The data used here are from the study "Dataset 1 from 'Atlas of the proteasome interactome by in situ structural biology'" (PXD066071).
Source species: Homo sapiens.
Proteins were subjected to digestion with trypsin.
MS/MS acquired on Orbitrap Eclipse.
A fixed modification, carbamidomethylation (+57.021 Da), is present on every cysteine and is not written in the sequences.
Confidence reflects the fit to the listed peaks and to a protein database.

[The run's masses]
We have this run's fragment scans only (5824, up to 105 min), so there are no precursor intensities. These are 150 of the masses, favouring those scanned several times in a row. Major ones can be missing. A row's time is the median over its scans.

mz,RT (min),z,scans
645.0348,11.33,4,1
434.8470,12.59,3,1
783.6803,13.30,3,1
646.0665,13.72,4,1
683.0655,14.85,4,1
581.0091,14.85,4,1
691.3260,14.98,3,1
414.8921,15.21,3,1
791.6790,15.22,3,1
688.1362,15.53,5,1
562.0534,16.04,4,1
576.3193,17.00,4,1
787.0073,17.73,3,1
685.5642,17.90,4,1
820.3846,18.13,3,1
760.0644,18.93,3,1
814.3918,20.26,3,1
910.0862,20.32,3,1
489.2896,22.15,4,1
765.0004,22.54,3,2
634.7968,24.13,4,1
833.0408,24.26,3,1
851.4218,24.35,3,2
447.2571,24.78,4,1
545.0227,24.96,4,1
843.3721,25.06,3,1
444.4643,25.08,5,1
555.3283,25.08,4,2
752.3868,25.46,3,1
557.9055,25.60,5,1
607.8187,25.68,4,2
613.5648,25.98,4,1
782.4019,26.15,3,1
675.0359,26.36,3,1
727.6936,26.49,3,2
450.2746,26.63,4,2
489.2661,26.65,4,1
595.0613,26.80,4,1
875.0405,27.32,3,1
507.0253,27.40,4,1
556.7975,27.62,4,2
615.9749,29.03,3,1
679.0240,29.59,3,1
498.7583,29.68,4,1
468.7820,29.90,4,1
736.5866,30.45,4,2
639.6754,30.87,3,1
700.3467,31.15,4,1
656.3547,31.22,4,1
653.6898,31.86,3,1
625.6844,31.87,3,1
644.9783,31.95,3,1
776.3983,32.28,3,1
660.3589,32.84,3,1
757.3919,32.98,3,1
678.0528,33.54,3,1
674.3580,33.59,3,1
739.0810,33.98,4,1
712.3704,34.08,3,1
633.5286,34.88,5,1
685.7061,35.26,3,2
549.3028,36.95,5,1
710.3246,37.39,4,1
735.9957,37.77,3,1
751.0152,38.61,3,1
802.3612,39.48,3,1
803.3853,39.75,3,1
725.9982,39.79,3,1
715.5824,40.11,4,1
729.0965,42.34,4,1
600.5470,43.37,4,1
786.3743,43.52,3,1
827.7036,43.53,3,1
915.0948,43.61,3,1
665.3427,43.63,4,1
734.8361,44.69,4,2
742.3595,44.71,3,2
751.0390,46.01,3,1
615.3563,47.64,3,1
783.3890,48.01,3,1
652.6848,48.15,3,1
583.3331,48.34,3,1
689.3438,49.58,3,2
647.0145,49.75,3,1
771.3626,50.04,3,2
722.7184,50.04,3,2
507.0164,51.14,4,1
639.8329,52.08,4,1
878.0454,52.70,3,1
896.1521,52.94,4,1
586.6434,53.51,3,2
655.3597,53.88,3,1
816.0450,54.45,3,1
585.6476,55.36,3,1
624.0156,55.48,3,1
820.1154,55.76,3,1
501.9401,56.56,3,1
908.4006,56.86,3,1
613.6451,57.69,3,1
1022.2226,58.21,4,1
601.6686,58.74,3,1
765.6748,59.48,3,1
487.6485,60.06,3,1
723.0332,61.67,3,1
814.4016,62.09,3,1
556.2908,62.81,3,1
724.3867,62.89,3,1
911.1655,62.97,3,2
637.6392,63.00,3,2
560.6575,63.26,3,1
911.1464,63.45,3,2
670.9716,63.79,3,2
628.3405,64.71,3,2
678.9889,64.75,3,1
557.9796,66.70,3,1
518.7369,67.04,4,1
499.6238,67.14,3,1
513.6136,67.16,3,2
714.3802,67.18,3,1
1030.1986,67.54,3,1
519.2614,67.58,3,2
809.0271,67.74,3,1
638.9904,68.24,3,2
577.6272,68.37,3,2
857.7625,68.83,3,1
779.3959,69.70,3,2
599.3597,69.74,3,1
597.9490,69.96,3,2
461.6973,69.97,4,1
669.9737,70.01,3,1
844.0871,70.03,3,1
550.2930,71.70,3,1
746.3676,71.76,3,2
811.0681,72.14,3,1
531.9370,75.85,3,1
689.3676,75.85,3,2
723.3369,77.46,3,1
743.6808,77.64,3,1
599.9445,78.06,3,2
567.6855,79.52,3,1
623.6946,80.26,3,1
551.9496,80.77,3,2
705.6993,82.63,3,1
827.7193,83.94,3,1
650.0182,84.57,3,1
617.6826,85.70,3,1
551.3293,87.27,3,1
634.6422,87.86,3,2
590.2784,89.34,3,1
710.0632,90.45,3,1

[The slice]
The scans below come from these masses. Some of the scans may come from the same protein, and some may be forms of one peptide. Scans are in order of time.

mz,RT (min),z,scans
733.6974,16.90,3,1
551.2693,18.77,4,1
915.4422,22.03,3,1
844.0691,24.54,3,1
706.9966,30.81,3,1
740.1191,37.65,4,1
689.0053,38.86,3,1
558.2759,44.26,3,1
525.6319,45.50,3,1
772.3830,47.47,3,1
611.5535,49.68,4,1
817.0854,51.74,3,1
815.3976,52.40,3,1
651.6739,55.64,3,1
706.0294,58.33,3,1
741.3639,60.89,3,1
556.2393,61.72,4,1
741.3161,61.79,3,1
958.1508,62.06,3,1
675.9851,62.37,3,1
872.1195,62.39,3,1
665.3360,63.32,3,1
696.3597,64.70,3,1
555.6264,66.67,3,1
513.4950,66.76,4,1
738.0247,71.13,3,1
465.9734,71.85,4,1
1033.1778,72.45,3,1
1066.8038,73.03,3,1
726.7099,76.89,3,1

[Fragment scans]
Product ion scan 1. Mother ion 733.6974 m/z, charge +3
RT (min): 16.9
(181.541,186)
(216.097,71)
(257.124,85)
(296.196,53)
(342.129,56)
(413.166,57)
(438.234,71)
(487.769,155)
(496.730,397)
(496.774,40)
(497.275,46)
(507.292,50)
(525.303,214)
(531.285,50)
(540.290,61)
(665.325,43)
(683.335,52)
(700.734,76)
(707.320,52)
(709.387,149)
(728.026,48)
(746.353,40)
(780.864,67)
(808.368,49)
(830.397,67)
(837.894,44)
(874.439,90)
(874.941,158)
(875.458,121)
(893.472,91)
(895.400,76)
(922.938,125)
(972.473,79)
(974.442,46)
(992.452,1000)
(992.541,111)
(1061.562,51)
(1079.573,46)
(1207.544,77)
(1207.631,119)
Assignments:
internal SQ: 216.097
b3: 296.196
y9++: 496.730
b5-H2O: 507.292
b5: 525.303
y6: 707.320
b7: 709.387
p-NH3+++: 728.026
y7: 808.368
y16++: 837.894
b9-H2O: 875.458
b9: 893.472
y8: 895.400
y9-H2O: 974.442
y9: 992.452
b10: 992.541
b11-H2O: 1061.562
b11: 1079.573
y11: 1207.544
b12: 1207.631
Putative peptide: PVVTQPSPSVSQPSTSQSEEK (99%)

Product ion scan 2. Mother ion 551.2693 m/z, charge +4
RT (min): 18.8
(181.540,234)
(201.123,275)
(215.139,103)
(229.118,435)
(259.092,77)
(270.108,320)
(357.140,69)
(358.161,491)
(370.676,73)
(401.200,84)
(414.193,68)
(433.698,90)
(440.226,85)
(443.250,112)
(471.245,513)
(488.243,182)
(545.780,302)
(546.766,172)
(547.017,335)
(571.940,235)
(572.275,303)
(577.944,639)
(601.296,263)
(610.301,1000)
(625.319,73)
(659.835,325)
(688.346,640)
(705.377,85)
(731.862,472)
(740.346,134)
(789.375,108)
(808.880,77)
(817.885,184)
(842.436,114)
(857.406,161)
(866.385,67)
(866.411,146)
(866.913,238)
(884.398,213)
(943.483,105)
Assignments:
a2: 201.123
b2: 229.118
internal EE: 259.092
internal PGD: 270.108
internal PGDS: 357.140
b3: 358.161
y11+++: 440.226
a4: 443.250
b4: 471.245
y13+++: 488.243
y9++: 545.780
p-H2O++++: 546.766
p-NH3++++: 547.017
y16+++: 577.944
y10-H2O++: 601.296
y10++: 610.301
b6: 625.319
y11++: 659.835
y12++: 688.346
y6: 705.377
y13++: 731.862
b7: 740.346
y14++: 789.375
y15-H2O++: 808.880
y15++: 817.885
y7: 842.436
y16-H2O++: 857.406
b9-H2O: 866.385
y16++: 866.411
y16++ 13C: 866.913
b9: 884.398
y8: 943.483
Putative peptide: VEELPGDSGVEFTHDESVKK (99%)

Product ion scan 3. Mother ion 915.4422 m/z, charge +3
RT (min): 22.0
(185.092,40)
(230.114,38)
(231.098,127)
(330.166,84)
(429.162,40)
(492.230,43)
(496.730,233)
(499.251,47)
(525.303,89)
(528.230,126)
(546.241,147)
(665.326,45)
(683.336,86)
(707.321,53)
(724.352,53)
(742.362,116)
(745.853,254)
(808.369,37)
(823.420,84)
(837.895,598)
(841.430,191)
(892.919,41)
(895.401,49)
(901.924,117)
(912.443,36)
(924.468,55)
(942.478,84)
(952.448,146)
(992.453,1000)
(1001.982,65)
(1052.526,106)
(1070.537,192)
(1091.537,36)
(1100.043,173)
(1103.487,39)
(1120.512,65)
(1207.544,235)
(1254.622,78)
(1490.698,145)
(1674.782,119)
Against scan 1, the neutral mass is about 545.23 Da heavier. Shared peaks include that scan's y6, y7, y8, y9, y9++, y11 and y16++. Shifted by that mass: that scan's b3 to 841.430 (b8 here), b5 to 1070.537 (b10 here), b7 to 1254.622 (b12 here).
Assignments:
internal PS: 185.092
internal TQ: 230.114
b2: 231.098
b3: 330.166
y4: 492.230
y9++: 496.730
internal PSVSQ: 499.251
internal PVVTQ: 525.303
b5-H2O: 528.230
b5: 546.241
y6: 707.321
b7-H2O: 724.352
b7: 742.362
y14++: 745.853
y7: 808.369
b8-H2O: 823.420
y16++: 837.895
b8: 841.430
y17-H2O++: 892.919
y8: 895.401
y17++: 901.924
b9-H2O: 924.468
b9: 942.478
y18++: 952.448
y9: 992.453
y19++: 1001.982
b10-H2O: 1052.526
b10: 1070.537
y21-NH3++: 1091.537
y21++: 1100.043
y10-NH3: 1103.487
y10: 1120.512
y11: 1207.544
b12: 1254.622
y14: 1490.698
y16: 1674.782
Putative peptide: TEVSEPVVTQPSPSVSQPSTSQSEEK (99%)

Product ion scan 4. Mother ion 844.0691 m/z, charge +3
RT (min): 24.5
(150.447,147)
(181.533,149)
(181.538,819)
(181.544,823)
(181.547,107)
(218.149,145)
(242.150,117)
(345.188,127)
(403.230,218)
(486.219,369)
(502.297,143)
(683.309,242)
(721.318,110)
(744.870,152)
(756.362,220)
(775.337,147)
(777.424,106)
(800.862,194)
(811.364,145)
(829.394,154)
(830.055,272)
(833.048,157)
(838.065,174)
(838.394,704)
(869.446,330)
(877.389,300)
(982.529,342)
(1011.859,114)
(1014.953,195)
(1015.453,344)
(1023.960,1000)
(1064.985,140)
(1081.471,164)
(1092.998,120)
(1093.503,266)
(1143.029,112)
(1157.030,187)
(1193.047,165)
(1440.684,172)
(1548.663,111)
Assignments:
y2: 218.149
b3: 345.188
y4: 403.230
y5: 502.297
b7: 756.362
y7: 777.424
b14-NH3++: 811.364
p-H2O+++: 838.065
p-NH3+++: 838.394
b8: 869.446
b15++: 877.389
b9: 982.529
b17++: 1014.953
b17++ 13C: 1015.453
b19++: 1092.998
y19++: 1093.503
b20++: 1157.030
y13: 1548.663
Putative peptide: TSRPENAIIYNNNEDFQVGQAK, carrying a sodium ion in place of a proton (+21.982 Da) at an undetermined site (40%) or other (60%)

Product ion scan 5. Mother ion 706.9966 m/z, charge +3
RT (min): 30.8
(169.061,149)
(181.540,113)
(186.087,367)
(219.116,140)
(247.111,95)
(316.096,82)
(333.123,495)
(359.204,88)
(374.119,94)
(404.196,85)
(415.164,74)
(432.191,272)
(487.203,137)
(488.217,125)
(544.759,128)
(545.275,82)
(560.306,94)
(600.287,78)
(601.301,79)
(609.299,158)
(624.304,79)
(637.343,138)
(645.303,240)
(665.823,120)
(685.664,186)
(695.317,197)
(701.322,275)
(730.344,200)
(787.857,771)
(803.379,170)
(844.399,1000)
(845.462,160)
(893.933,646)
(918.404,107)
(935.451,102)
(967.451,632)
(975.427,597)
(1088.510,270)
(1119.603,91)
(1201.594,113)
Assignments:
b2-NH3: 169.061
b2: 186.087
internal M[Oxidation]V-CO: 219.116
internal M[Oxidation]V: 247.111
b3-NH3: 316.096
b3: 333.123
y3: 359.204
internal DEE: 374.119
a4: 404.196
b4-NH3: 415.164
b4: 432.191
internal IDEE: 487.203
y9++: 488.217
y10++: 544.759
b5: 545.275
y11++: 601.301
y5: 609.299
y17+++: 645.303
y12++: 665.823
p-CH4SO+++: 685.664
p-NH3+++: 701.322
y13++: 730.344
y14++: 787.857
y7: 803.379
y15++: 844.399
y16++: 893.933
y17-CH4SO++: 935.451
y17++: 967.451
y9: 975.427
y10: 1088.510
Putative peptide: GQM[Oxidation]VIDEELLGDGHSYSPR (99%)

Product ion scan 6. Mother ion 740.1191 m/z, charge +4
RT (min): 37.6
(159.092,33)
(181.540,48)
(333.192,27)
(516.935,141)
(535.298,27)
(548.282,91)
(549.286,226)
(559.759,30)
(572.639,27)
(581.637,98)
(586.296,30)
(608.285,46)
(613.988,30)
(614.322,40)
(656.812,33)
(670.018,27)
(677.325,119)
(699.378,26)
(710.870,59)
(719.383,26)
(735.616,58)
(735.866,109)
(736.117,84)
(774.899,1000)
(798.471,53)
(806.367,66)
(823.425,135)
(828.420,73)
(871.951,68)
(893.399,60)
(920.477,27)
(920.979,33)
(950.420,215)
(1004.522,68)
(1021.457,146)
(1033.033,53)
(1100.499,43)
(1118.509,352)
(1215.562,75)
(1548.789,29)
Assignments:
W immonium: 159.092
y2: 333.192
b13+++: 516.935
y5: 548.282
b14+++: 549.286
y11++: 559.759
b15+++: 581.637
b5: 586.296
y12++: 608.285
b16+++: 613.988
b16+++ 13C: 614.322
y13++: 656.812
b18+++: 670.018
y6: 677.325
b6: 699.378
b12++: 710.870
p-H2O++++: 735.616
p-NH3++++: 735.866
p-NH3++++ 13C: 736.117
b13++: 774.899
y7: 806.367
b14++: 823.425
b7: 828.420
b15++: 871.951
y8: 893.399
b16++: 920.477
b16++ 13C: 920.979
y9: 950.420
b18++: 1004.522
y10: 1021.457
b19++: 1033.033
y11-H2O: 1100.499
y11: 1118.509
y12: 1215.562
b13: 1548.789
Putative peptide: SIRNDIEWGVLHQPPPPAGSEEGSAWK (99%)

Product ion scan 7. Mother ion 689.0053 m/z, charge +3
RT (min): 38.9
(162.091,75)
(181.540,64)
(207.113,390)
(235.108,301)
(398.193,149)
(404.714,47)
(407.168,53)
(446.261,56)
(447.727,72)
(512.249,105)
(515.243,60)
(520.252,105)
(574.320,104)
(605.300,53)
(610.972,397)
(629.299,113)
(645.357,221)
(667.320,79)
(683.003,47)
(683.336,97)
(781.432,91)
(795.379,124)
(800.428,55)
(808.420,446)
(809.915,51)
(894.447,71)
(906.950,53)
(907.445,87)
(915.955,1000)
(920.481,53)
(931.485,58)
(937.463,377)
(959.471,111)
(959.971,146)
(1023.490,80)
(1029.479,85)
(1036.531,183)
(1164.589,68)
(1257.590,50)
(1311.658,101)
Assignments:
a2: 207.113
b2: 235.108
y7++: 404.714
internal PDGH: 407.168
y4: 446.261
b9++: 515.243
internal PDGHL: 520.252
y5: 574.320
y16+++: 610.972
b11++: 629.299
y6: 645.357
internal PDGHLF: 667.320
p-H2O+++: 683.003
p-NH3+++: 683.336
y7: 808.420
y14++: 809.915
y16-H2O++: 906.950
y16-NH3++: 907.445
y16++: 915.955
y8: 937.463
y17++: 959.471
y17++ 13C: 959.971
b9: 1029.479
y9: 1036.531
y10: 1164.589
b11: 1257.590
y11: 1311.658
Putative peptide: FSPDGHLFQVEYAQEAVK (99%)

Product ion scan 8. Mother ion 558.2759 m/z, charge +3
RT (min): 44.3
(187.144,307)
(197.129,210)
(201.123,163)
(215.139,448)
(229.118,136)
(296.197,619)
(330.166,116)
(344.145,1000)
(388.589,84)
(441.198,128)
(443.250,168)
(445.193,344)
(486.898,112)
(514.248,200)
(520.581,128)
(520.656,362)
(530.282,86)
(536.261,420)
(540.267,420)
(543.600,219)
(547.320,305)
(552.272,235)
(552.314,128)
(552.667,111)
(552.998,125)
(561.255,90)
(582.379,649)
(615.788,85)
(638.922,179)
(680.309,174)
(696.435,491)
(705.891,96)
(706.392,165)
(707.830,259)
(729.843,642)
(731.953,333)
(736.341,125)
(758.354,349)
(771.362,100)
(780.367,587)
Assignments:
a2: 187.144
b2-H2O: 197.129
b2: 215.139
b3-H2O: 296.197
internal TVE: 330.166
b4: 443.250
y12+++: 486.898
y13+++: 520.581
p-H2O+++: 552.272
y4: 552.314
y10++: 615.788
y11++: 680.309
y12++: 729.843
y13-H2O++: 771.362
y13++: 780.367
Putative peptide: LTVEDPVTVEYITR + a calcium ion in place of two protons (+37.947 Da) (site open) (40%) or other (60%)

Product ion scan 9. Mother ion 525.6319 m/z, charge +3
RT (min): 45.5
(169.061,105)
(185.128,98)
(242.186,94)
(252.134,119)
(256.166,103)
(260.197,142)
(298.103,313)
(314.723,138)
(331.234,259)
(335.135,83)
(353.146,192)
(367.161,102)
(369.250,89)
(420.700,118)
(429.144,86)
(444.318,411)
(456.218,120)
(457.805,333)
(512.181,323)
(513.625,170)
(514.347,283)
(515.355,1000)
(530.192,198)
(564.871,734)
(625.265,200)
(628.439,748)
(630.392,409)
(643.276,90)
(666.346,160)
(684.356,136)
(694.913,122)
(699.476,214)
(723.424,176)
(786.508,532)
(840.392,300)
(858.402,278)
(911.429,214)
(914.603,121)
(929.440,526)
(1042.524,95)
Assignments:
b2-H2O: 169.061
internal AL: 185.128
y2-H2O: 242.186
internal ALA: 256.166
y2: 260.197
b3-H2O: 298.103
y6++: 314.723
y3: 331.234
internal ALAL: 369.250
b4-H2O: 429.144
y4: 444.318
y9++: 457.805
y10++: 514.347
y5: 515.355
b5-H2O: 530.192
y11++: 564.871
y6: 628.439
y12++: 630.392
b6-H2O: 643.276
y13++: 694.913
y7: 699.476
y14++: 723.424
y8: 786.508
b8-H2O: 858.402
y9: 914.603
b9-H2O: 929.440
b10-H2O: 1042.524
Putative peptide: EGEMTLKSALALAIK (99%)

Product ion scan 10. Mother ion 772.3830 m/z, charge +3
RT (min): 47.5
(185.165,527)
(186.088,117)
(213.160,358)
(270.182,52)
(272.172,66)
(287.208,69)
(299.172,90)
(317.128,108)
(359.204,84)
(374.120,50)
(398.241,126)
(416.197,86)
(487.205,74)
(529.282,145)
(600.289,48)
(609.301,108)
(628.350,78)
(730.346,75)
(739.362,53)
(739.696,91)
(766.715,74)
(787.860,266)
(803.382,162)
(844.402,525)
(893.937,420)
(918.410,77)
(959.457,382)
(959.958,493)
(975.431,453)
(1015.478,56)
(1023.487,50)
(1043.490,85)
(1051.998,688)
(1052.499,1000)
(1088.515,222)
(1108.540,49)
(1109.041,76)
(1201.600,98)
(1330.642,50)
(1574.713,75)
Against scan 5, this peptide measures about 196.16 Da heavier. Shared peaks include scan 5's y5, y7, y9, y10, y13++, y14++, y15++ and y16++. Shifted by that mass: that scan's b3 to 529.282 (b5 here), b4 to 628.350 (b6 here).
Assignments:
a2: 185.165
internal GQ: 186.088
b2: 213.160
b3: 270.182
y2: 272.172
internal LGQ: 299.172
internal GQM: 317.128
y3: 359.204
internal DEE: 374.120
b4: 398.241
internal GQMV: 416.197
internal IDEE: 487.205
b5: 529.282
y5: 609.301
b6: 628.350
y13++: 730.346
y20+++: 739.362
y20+++ 13C: 739.696
p-NH3+++: 766.715
y14++: 787.860
y7: 803.382
y15++: 844.402
y16++: 893.937
y8: 918.410
y17++: 959.457
y17++ 13C: 959.958
y9: 975.431
y18++: 1023.487
y19-NH3++: 1043.490
y19++: 1051.998
y19++ 13C: 1052.499
y10: 1088.515
y20++: 1108.540
y20++ 13C: 1109.041
y11: 1201.600
y12: 1330.642
y14: 1574.713
Putative peptide: VLGQMVIDEELLGDGHSYSPR (99%)

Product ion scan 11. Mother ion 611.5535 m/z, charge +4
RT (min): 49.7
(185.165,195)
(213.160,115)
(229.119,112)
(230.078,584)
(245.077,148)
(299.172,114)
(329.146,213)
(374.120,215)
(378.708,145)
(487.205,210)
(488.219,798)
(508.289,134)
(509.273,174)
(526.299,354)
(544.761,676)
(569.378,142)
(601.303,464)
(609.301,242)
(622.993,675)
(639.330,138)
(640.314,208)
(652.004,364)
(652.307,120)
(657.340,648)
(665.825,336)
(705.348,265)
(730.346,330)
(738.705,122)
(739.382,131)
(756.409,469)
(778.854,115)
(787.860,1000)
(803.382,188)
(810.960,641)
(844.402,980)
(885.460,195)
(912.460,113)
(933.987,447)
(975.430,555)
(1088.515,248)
Against scan 10, this peptide measures about 128.06 Da heavier. Recurring here: scan 10's y5, y7, y9, y10, y13++, y14++ and y15++. Shifted by that mass: scan 10's b4 to 526.299 (b5 here), b5 to 657.340 (b6 here), b6 to 756.409 (b7 here).
Assignments:
internal VL-CO: 185.165
internal VL: 213.160
internal ID: 229.119
internal GDG: 230.078
internal DE: 245.077
internal LGQ: 299.172
internal DEE: 374.120
internal IDEE: 487.205
y9++: 488.219
b5-H2O: 508.289
b5-NH3: 509.273
b5: 526.299
y10++: 544.761
y11++: 601.303
y5: 609.301
b6-H2O: 639.330
b6-NH3: 640.314
b6: 657.340
y12++: 665.825
y13++: 730.346
b7-NH3: 739.382
b7: 756.409
y14-H2O++: 778.854
y14++: 787.860
y7: 803.382
y15++: 844.402
y9: 975.430
y10: 1088.515
Putative peptide: QVLGQMVIDEELLGDGHSYSPR (99%)

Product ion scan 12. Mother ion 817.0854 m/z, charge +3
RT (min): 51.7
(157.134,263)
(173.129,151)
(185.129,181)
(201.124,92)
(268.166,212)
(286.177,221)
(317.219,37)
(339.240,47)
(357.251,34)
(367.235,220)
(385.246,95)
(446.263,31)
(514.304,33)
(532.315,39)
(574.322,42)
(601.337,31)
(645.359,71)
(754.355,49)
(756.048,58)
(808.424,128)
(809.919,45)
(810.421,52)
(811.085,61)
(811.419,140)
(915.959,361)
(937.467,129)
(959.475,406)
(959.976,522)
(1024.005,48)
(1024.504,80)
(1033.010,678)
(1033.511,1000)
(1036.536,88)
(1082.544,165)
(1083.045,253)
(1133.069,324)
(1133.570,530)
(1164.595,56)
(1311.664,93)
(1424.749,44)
Relative to scan 7, this peptide measures about 384.24 Da heavier. Recurring here: that scan's y7, y8, y9, y10, y11, y14++, y16++ and y17++.
Assignments:
a2: 157.134
internal TV-CO: 173.129
b2: 185.129
internal TV: 201.124
b3-H2O: 268.166
b3: 286.177
y3: 317.219
a4: 357.251
b4-H2O: 367.235
b4: 385.246
y4: 446.263
b5-H2O: 514.304
b5: 532.315
y5: 574.322
b6-H2O: 601.337
y6: 645.359
y7: 808.424
y14++: 809.919
y14++ 13C: 810.421
p-H2O+++: 811.085
p-NH3+++: 811.419
y16++: 915.959
y8: 937.467
y17++: 959.475
y17++ 13C: 959.976
y18-H2O++: 1024.005
y18-NH3++: 1024.504
y18++: 1033.010
y18++ 13C: 1033.511
y9: 1036.536
y19++: 1082.544
y19++ 13C: 1083.045
y20++: 1133.069
y20++ 13C: 1133.570
y10: 1164.595
y11: 1311.664
y12: 1424.749
Putative peptide: AITVFSPDGHLFQVEYAQEAVK (99%)

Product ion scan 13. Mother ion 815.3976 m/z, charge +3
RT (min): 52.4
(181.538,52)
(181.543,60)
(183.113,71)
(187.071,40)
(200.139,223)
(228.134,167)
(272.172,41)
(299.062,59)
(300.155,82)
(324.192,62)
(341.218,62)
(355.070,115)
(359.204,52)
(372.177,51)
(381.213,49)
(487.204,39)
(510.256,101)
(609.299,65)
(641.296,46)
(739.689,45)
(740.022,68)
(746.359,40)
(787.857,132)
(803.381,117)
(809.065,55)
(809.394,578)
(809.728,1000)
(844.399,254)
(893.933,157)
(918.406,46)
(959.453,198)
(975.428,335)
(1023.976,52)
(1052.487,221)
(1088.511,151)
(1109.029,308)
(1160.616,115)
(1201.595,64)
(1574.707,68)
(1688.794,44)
Against scan 11, this peptide measures about 0.99 Da heavier. Recurring here: scan 11's y5, y7, y9, y10, y14++ and y15++.
Assignments:
internal GQ[Deamidated]: 187.071
a2: 200.139
b2: 228.134
y2: 272.172
internal LGQ[Deamidated]: 300.155
b3-NH3: 324.192
b3: 341.218
y3: 359.204
internal EEL: 372.177
b4-NH3: 381.213
internal IDEE: 487.204
b5-NH3: 510.256
y5: 609.299
b6-NH3: 641.296
y20+++: 739.689
y20+++ 13C: 740.022
y6: 746.359
y14++: 787.857
y7: 803.381
p-H2O+++: 809.394
p-NH3+++: 809.728
y15++: 844.399
y16++: 893.933
y8: 918.406
y17++: 959.453
y9: 975.428
y18++: 1023.976
y19++: 1052.487
y10: 1088.511
y20++: 1109.029
y11: 1201.595
y14: 1574.707
Putative peptide: QVLGQ[Deamidated]MVIDEELLGDGHSYSPR (99%)

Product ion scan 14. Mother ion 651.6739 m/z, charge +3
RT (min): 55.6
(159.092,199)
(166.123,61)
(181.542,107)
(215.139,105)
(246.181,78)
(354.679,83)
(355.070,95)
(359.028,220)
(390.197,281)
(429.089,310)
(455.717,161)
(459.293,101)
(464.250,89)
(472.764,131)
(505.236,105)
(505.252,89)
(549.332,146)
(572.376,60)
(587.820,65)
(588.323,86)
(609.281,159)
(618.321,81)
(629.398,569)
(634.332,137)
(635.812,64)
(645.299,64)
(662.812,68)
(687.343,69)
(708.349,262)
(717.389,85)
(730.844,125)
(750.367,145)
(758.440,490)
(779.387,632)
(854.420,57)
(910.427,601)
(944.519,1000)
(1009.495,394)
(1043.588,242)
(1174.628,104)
Assignments:
W immonium: 159.092
y2: 246.181
b7++: 354.679
b8++: 390.197
b9++: 455.717
y4: 459.293
y8-NH3++: 464.250
y8++: 472.764
b10++: 505.252
y5: 572.376
y10++: 587.820
y10++ 13C: 588.323
b6: 609.281
y6: 629.398
b12++: 662.812
b7: 708.349
y7: 758.440
b8: 779.387
b16++: 854.420
b9: 910.427
y8: 944.519
b10: 1009.495
y9: 1043.588
y10: 1174.628
Putative peptide: MHSGPVVAMVWEGLNVVK (99%)

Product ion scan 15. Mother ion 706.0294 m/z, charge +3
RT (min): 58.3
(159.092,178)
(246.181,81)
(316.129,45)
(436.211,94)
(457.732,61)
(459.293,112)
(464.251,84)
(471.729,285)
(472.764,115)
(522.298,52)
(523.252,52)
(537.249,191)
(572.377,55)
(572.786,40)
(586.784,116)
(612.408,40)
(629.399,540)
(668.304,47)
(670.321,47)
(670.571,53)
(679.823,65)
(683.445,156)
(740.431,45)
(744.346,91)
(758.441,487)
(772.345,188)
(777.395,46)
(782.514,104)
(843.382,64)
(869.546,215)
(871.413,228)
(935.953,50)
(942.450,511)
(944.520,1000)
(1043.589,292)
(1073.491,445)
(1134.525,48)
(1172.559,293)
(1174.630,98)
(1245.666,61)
Against scan 14, this peptide measures about 163.07 Da heavier. Recurring here: scan 14's y4, y5, y6, y7, y8, y8++, y9 and y10. Shifted by that mass, divided by the ion's charge: that scan's b6 to 772.345 (b7 here), b7 to 871.413 (b8 here), b7++ to 436.211 (b8++ here), b8 to 942.450 (b9 here), b8++ to 471.729 (b9++ here).
Assignments:
W immonium: 159.092
y2: 246.181
internal WE: 316.129
b8++: 436.211
y4: 459.293
y8-NH3++: 464.251
b9++: 471.729
y8++: 472.764
y9++: 522.298
b10++: 537.249
y5: 572.377
b11++: 586.784
y6: 629.399
b12++: 679.823
y7-H2O: 740.431
b13++: 744.346
y7: 758.441
b7: 772.345
b8: 871.413
b17++: 935.953
b9: 942.450
y8: 944.520
y9: 1043.589
b10: 1073.491
b11: 1172.559
y10: 1174.630
y11: 1245.666
Putative peptide: YMHSGPVVAMVWEGLNVVK (99%)

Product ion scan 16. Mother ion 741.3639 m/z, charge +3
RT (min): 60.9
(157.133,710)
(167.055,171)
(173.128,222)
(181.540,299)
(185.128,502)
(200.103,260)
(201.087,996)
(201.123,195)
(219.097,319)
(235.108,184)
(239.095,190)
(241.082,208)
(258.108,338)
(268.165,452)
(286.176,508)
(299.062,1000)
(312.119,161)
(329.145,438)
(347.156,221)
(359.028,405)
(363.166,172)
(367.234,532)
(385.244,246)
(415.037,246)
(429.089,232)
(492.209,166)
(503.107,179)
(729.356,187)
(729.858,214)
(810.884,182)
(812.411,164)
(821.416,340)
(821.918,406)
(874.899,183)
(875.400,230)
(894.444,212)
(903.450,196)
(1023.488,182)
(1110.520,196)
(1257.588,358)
Against scan 12, the neutral mass is about 227.16 Da lighter. Recurring here: that scan's b2, b3 and b4. Shifted by that mass: that scan's y4 to 219.097 (y2 here), y5 to 347.156 (y3 here).
Assignments:
a2: 157.133
internal TV-CO: 173.128
b2: 185.128
internal AQ: 200.103
y2-H2O: 201.087
internal TV: 201.123
y2: 219.097
internal FS: 235.108
internal QE: 258.108
b3-H2O: 268.165
b3: 286.176
y3-H2O: 329.145
y3: 347.156
internal YAQ: 363.166
b4-H2O: 367.234
b4: 385.244
internal EYAQ: 492.209
b15-H2O++: 812.411
b15++: 821.416
b15++ 13C: 821.918
Putative peptide: AITVFSPDGHLFQVEYAQEA (90%)

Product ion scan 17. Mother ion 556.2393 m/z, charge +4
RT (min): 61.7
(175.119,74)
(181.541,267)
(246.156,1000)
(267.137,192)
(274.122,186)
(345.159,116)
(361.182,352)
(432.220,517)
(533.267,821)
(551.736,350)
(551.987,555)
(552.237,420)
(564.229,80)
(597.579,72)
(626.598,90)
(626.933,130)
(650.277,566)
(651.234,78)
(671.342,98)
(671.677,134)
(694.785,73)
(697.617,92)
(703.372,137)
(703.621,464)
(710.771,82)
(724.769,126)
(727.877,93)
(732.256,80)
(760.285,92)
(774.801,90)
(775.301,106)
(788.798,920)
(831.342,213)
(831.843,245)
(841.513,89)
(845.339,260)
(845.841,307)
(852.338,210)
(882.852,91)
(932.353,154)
Assignments:
y1: 175.119
y2: 246.156
y5++: 267.137
b2: 274.122
b3: 345.159
y3: 361.182
y4: 432.220
y5: 533.267
p-H2O++++: 551.736
p-NH3++++: 551.987
p-NH3++++ 13C: 552.237
y7: 703.372
y16++: 882.852
Putative peptide: ICALDDNVCMAFAGLTADAR, carrying a calcium ion in place of two protons (+37.947 Da) at an undetermined site (40%) or other (60%)

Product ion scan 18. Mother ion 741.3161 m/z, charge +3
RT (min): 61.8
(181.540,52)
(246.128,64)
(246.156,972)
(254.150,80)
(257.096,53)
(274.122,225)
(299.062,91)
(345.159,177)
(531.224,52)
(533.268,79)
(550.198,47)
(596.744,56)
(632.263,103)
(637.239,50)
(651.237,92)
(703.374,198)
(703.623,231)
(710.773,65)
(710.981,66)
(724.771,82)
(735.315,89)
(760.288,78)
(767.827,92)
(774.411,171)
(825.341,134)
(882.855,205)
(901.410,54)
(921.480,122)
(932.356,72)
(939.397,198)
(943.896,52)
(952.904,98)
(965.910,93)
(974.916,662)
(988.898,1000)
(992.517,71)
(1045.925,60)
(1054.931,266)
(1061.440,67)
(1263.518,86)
Assignments: none
Putative peptide: unassigned

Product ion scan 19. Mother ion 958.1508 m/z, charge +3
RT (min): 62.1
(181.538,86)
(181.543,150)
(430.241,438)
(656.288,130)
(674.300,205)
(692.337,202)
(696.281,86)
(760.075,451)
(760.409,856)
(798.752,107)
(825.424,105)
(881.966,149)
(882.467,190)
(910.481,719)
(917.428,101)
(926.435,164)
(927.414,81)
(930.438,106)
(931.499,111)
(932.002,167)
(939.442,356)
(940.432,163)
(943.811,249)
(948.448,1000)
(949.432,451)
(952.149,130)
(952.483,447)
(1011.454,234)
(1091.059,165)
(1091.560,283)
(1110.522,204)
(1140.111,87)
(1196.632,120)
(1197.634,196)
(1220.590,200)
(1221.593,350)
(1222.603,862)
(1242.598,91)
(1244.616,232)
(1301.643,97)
Assignments:
y4: 430.241
y6: 692.337
b15++: 825.424
b16++: 881.966
b16++ 13C: 882.467
b17++: 931.499
b17++ 13C: 932.002
p-H2O+++: 952.149
p-NH3+++: 952.483
y9: 1011.454
b20++: 1091.059
b20++ 13C: 1091.560
y10: 1110.522
Putative peptide: YTQSN[Deamidated]GRRPFGISALIVGFDFDGTPR (40%) or YTQ[Deamidated]SNGRRPFGISALIVGFDFDGTPR (20%) or other (40%)
Localization is not certain.

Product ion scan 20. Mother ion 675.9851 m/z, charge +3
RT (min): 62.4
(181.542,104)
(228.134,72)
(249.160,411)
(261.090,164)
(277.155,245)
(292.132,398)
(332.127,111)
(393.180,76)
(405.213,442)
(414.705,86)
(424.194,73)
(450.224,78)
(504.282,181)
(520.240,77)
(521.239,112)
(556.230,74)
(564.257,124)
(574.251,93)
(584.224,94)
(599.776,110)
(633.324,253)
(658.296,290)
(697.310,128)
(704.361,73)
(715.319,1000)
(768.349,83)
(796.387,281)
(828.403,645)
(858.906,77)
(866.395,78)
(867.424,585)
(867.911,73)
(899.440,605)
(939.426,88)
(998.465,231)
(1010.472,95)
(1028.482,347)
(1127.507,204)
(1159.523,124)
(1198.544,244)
Assignments:
internal QV: 228.134
a2: 249.160
internal ME: 261.090
b2: 277.155
y2: 292.132
internal AME: 332.127
y3: 393.180
b3: 405.213
y8++: 414.705
y9++: 450.224
b4: 504.282
internal YQVE: 520.240
y5: 521.239
b5: 633.324
y6: 658.296
y13++: 697.310
y7: 715.319
b6: 796.387
y8: 828.403
b16-H2O++: 858.906
y16-H2O++: 866.395
b7: 867.424
b16++: 867.911
y9: 899.440
b8: 998.465
y10-H2O: 1010.472
y10: 1028.482
b9: 1127.507
y11: 1159.523
b10: 1198.544
Putative peptide: LYQVEYAMEAIGHAGTCL (99%)

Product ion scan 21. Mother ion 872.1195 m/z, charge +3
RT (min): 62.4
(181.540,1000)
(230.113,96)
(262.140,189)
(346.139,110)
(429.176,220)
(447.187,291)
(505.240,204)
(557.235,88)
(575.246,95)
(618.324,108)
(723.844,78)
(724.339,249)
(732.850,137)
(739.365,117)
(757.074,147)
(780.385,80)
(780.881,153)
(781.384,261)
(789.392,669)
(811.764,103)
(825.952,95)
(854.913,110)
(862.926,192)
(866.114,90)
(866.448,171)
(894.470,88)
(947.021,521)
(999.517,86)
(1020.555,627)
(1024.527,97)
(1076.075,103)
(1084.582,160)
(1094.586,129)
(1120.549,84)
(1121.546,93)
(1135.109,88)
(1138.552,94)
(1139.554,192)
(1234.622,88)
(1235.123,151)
Assignments:
internal TQ: 230.113
y2: 262.140
b3: 346.139
b4-H2O: 429.176
b4: 447.187
y4: 505.240
b5-H2O: 557.235
b5: 575.246
y5: 618.324
y20+++: 757.074
y6: 781.384
y14++: 825.952
p-H2O+++: 866.114
p-NH3+++: 866.448
y7: 894.470
y17++: 947.021
y18++: 1020.555
y19-NH3++: 1076.075
y19++: 1084.582
y9: 1094.586
b10: 1120.549
b10 13C: 1121.546
y20++: 1135.109
b22++: 1234.622
b22++ 13C: 1235.123
Putative peptide: [Gln->pyro-Glu]-QAYTQFGGKRPFGVSLLYIGWDK (99%)

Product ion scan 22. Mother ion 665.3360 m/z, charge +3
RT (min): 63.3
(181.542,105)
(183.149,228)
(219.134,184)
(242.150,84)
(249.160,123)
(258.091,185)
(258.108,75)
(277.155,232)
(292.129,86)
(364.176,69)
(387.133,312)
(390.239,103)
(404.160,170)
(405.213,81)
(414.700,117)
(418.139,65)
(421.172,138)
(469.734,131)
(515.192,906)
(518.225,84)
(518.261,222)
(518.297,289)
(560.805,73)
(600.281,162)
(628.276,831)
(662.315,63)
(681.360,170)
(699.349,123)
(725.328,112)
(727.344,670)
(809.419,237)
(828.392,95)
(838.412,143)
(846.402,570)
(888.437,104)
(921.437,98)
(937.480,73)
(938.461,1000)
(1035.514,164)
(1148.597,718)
Assignments:
y2: 219.134
internal LQ: 242.150
a2: 249.160
internal PC: 258.091
internal QE: 258.108
b2: 277.155
internal QY: 292.129
internal PCE: 387.133
b3: 390.239
internal LQY: 405.213
internal CEQ: 418.139
internal YQE: 421.172
internal PCEQ: 515.192
internal YQEP: 518.225
b4: 518.297
internal PCEQL: 628.276
b5: 681.360
internal PIPCEQ: 725.328
internal PCEQLV: 727.344
b6: 809.419
y7-H2O: 828.392
y7: 846.402
b7-NH3: 921.437
b7: 938.461
b8: 1035.514
b9: 1148.597
Putative peptide: YLLQYQEPIPCEQLVT (99%)

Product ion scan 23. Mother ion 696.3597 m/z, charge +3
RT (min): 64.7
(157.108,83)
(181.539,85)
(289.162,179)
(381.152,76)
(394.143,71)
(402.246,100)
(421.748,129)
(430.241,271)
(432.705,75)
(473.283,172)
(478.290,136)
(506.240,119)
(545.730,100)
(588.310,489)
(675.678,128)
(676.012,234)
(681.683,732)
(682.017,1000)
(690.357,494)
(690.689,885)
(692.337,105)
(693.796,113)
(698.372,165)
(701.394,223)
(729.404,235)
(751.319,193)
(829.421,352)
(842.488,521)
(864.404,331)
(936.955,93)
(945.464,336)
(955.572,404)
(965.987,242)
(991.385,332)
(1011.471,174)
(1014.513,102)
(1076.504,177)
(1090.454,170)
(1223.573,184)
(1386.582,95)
Assignments: none
Putative peptide: none found

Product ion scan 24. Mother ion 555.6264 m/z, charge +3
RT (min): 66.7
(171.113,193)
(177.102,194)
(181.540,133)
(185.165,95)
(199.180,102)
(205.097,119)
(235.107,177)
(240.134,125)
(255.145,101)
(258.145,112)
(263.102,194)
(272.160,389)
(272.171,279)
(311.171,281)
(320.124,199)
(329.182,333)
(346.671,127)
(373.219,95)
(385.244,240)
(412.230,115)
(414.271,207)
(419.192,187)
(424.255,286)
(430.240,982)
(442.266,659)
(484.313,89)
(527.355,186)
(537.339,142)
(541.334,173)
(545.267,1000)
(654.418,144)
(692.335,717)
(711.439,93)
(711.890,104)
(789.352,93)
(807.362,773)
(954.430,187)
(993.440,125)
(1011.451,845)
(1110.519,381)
Assignments:
b2: 171.113
internal GF-CO: 177.102
internal GF: 205.097
internal FD-CO: 235.107
b3-H2O: 240.134
y2-NH3: 255.145
b3: 258.145
internal FD: 263.102
internal ISA: 272.160
y2: 272.171
b4-H2O: 311.171
internal GFD: 320.124
b4: 329.182
y6++: 346.671
y3: 373.219
internal ISAL: 385.244
y4-H2O: 412.230
a5: 414.271
internal VGFD: 419.192
b5-H2O: 424.255
y4: 430.240
b5: 442.266
b6-H2O: 537.339
y5: 545.267
b7: 654.418
y6: 692.335
b8: 711.439
y7-H2O: 789.352
y7: 807.362
y8: 954.430
y9-H2O: 993.440
y9: 1011.451
y10: 1110.519
Putative peptide: GISALIVGFDFDGTPR (99%)

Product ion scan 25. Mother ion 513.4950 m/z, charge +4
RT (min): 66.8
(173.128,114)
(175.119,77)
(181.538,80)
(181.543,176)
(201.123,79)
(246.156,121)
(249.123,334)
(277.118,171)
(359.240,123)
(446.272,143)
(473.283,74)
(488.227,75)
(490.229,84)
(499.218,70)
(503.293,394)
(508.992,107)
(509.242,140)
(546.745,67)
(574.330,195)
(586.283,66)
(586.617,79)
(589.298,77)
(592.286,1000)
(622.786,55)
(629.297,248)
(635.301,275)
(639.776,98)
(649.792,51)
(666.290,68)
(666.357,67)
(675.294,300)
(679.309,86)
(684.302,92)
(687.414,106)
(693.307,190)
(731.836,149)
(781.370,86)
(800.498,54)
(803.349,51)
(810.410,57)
Assignments:
internal SL-CO: 173.128
y1: 175.119
internal SL: 201.123
y2: 246.156
a2: 249.123
b2: 277.118
y3: 359.240
y4: 446.272
b5: 490.229
y5: 503.293
p-H2O++++: 508.992
p-NH3++++: 509.242
b6: 589.298
y12++: 639.776
y13-H2O++: 666.290
y6: 666.357
y13++: 675.294
y14++: 731.836
y15++: 781.370
y8: 810.410
Putative peptide: FEGGVVIAADMLGSYGSLAR with a calcium ion in place of two protons (+37.947 Da) (unlocalised) (90%)

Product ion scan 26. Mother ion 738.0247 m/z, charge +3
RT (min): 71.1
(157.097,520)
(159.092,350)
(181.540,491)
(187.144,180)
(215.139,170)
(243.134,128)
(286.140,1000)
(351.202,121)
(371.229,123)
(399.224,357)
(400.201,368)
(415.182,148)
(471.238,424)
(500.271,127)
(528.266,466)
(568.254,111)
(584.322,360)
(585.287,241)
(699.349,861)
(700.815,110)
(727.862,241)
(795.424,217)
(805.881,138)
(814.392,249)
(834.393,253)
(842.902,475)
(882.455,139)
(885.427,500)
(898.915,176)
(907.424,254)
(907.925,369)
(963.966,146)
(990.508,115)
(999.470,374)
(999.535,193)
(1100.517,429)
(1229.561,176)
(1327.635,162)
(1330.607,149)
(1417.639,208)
Assignments:
b2: 157.097
W immonium: 159.092
internal EI-CO: 215.139
internal EI: 243.134
b3: 286.140
a4: 371.229
b4: 399.224
y3: 400.201
y4: 471.238
a5: 500.271
b5: 528.266
y5: 584.322
b6: 585.287
y6: 699.349
y12-NH3++: 700.815
b8: 795.424
y14-NH3++: 805.881
y14++: 814.392
y15-NH3++: 834.393
y15++: 842.902
b9: 882.455
y7: 885.427
y16-NH3++: 898.915
y16++: 907.424
y16++ 13C: 907.925
y17++: 963.966
y8: 999.470
y9: 1100.517
y10: 1229.561
b13: 1327.635
y11: 1330.607
y12: 1417.639
Putative peptide: GVEIEGPLSTETNWDIAHMI (99%)

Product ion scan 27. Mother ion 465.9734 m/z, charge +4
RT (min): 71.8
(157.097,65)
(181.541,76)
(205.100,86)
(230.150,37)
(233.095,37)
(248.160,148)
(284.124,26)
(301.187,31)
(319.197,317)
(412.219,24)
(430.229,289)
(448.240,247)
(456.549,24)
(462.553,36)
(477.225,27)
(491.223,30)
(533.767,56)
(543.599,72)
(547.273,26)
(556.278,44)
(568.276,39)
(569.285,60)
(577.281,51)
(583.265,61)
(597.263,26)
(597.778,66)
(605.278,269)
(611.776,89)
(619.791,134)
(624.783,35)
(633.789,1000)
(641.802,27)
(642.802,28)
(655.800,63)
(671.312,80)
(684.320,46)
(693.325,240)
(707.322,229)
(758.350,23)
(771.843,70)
Assignments:
b2: 230.150
b3: 301.187
b11++: 605.278
b12-H2O++: 624.783
b12++: 633.789
b13++: 684.320
y13++: 707.322
y14-H2O++: 771.843
Putative peptide: TKAM[Oxidation]VACYPGNGTGYVR (70%) or other (30%)

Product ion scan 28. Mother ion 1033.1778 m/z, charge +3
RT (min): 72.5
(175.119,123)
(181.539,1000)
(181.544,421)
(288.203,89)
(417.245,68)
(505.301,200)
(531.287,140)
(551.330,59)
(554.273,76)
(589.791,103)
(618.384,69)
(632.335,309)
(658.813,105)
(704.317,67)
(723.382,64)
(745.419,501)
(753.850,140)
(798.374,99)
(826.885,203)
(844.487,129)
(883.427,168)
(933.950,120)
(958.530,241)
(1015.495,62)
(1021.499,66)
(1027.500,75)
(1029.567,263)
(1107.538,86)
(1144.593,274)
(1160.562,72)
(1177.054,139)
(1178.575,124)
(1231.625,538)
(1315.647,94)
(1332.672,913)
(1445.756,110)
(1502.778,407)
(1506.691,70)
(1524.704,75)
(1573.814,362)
Assignments: none
Putative peptide: not identified

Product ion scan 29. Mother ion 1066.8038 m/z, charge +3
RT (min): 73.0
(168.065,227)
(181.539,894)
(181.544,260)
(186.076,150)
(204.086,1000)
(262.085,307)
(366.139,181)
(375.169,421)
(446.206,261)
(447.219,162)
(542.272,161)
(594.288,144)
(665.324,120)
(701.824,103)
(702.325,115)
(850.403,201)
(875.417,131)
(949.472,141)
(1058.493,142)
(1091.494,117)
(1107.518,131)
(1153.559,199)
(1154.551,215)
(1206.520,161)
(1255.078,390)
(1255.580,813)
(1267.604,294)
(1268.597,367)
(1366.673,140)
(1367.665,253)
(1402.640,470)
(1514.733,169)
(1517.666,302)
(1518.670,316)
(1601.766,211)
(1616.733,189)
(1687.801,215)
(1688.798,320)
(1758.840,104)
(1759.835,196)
Assignments:
HexNAc-2H2O oxonium: 168.065
HexNAc-H2O oxonium: 186.076
HexNAc oxonium: 204.086
HexHexNAc oxonium: 366.139
y4: 542.272
y11++: 701.824
y11++ 13C: 702.325
y6: 875.417
y8: 1091.494
y9: 1206.520
Y1++: 1255.078
Y1++ 13C: 1255.580
y11: 1402.640
y12: 1517.666
Y4++: 1518.670
y13: 1616.733
Putative peptide: FLN[Glycan:HexNAc2Hex3]DSIVDPVDSEWFGFYR (90%)

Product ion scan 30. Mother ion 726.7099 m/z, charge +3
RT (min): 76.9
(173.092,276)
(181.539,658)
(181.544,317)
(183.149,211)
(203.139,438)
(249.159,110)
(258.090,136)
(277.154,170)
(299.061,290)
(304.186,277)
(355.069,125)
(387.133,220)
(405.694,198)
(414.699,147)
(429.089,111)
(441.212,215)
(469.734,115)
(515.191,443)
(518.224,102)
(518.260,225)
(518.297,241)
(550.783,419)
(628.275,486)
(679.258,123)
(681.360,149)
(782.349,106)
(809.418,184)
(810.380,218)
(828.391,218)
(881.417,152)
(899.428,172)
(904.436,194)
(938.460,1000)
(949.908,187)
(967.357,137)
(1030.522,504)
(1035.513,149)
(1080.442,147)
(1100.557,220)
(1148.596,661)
Against scan 22, the neutral mass is about 184.12 Da heavier. Shared peaks include that scan's b2, b4, b5, b6, b7, b8 and b9. Shifted by that mass: scan 22's y7 to 1030.522 (y9 here).
Assignments:
y2: 203.139
a2: 249.159
b2: 277.154
y3: 304.186
internal PCE: 387.133
internal PCEQ: 515.191
internal YQEP: 518.224
b4: 518.297
internal PCEQL: 628.275
b5: 681.360
b6: 809.418
b7: 938.460
y9: 1030.522
b8: 1035.513
b9: 1148.596
Putative peptide: YLLQYQEPIPCEQLVTAL (99%)

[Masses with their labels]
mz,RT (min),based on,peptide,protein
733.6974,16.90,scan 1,PVVTQPSPSVSQPSTSQSEEK,ZFAND5
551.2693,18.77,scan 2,VEELPGDSGVEFTHDESVKK,FBXO2
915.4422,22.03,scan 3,TEVSEPVVTQPSPSVSQPSTSQSEEK,ZFAND5
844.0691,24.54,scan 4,TSRPENAIIYNNNEDFQVGQAK with a sodium ion in place of a proton (+21.982 Da) (unlocalised) (only a guess),"TKT, if the peptide is right"
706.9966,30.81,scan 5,GQM[Oxidation]VIDEELLGDGHSYSPR,PSMB4
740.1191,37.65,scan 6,SIRNDIEWGVLHQPPPPAGSEEGSAWK,MID1IP1
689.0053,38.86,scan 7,FSPDGHLFQVEYAQEAVK,PSMA7 (or a close relative)
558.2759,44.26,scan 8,LTVEDPVTVEYITR with a calcium ion in place of two protons (+37.947 Da); the site is not settled (only a guess),"PSMA7 (or a close relative), if the peptide is right"
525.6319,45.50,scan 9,EGEMTLKSALALAIK,PSMA4
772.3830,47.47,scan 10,VLGQMVIDEELLGDGHSYSPR,PSMB4
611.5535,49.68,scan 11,QVLGQMVIDEELLGDGHSYSPR,PSMB4
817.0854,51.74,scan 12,AITVFSPDGHLFQVEYAQEAVK,PSMA7 (or a close relative)
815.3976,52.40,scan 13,QVLGQ[Deamidated]MVIDEELLGDGHSYSPR,PSMB4
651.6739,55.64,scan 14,MHSGPVVAMVWEGLNVVK,NME2 (or a close relative)
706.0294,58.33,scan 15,YMHSGPVVAMVWEGLNVVK,NME2 (or a close relative)
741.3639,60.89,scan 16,AITVFSPDGHLFQVEYAQEA,PSMA7 (or a close relative)
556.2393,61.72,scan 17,ICALDDNVCMAFAGLTADAR + a calcium ion in place of two protons (+37.947 Da) (site open) (only a guess),"PSMA7, if the peptide is right"
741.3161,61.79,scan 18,not assigned,-
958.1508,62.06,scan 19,YTQSN[Deamidated]GRRPFGISALIVGFDFDGTPR (only a guess),"PSMA7, if the peptide is right"
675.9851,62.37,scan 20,LYQVEYAMEAIGHAGTCL,PSMA4
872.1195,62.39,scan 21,[Gln->pyro-Glu]-QAYTQFGGKRPFGVSLLYIGWDK,PSMA4
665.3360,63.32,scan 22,YLLQYQEPIPCEQLVT,PSMA4
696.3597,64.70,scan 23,not assigned,-
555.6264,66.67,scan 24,GISALIVGFDFDGTPR,PSMA7
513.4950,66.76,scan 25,FEGGVVIAADMLGSYGSLAR + a calcium ion in place of two protons (+37.947 Da) (site open),PSMB4
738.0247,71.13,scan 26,GVEIEGPLSTETNWDIAHMI,PSMB4
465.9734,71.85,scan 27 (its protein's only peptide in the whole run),TKAM[Oxidation]VACYPGNGTGYVR (uncertain),"EGLN1, if the peptide is right (rests on one peptide)"
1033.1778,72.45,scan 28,not assigned,-
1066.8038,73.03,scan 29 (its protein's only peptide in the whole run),FLN[Glycan:HexNAc2Hex3]DSIVDPVDSEWFGFYR,PPT1 (rests on one peptide)
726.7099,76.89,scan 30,YLLQYQEPIPCEQLVTAL,PSMA4

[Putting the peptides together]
- Scans 1 and 3: 2 peptides of AN1-type zinc finger protein 5 (ZFAND5, O76080). These scans cover residues 117-142 of its 213 residues.
- Scans 5, 10, 11, 13, 25 and 26: 5 peptides of Proteasome subunit beta type-4 (PSMB4, P28070). These scans cover residues 61-80, 110-131 and 241-260 of its 264 residues.
- Scans 7, 12, 16 and 24: 4 peptides of Proteasome subunit alpha type-7 (PSMA7, O14818). These scans cover residues 6-27 and 128-143 of its 248 residues. 3 of the peptides could also come from a close relative. Scans 8, 17 and 19 may belong here too.
- Scans 9, 20, 21, 22 and 30: 5 peptides of Proteasome subunit alpha type-4 (PSMA4, P25789). These scans cover residues 18-35, 97-114, 119-141 and 181-195 of its 261 residues.
- Scans 14 and 15: 2 peptides of Isoform 3 of Nucleoside diphosphate kinase B (NME2, P22392-2). These scans cover residues 67-85 of its 267 residues. Each could also come from a close relative.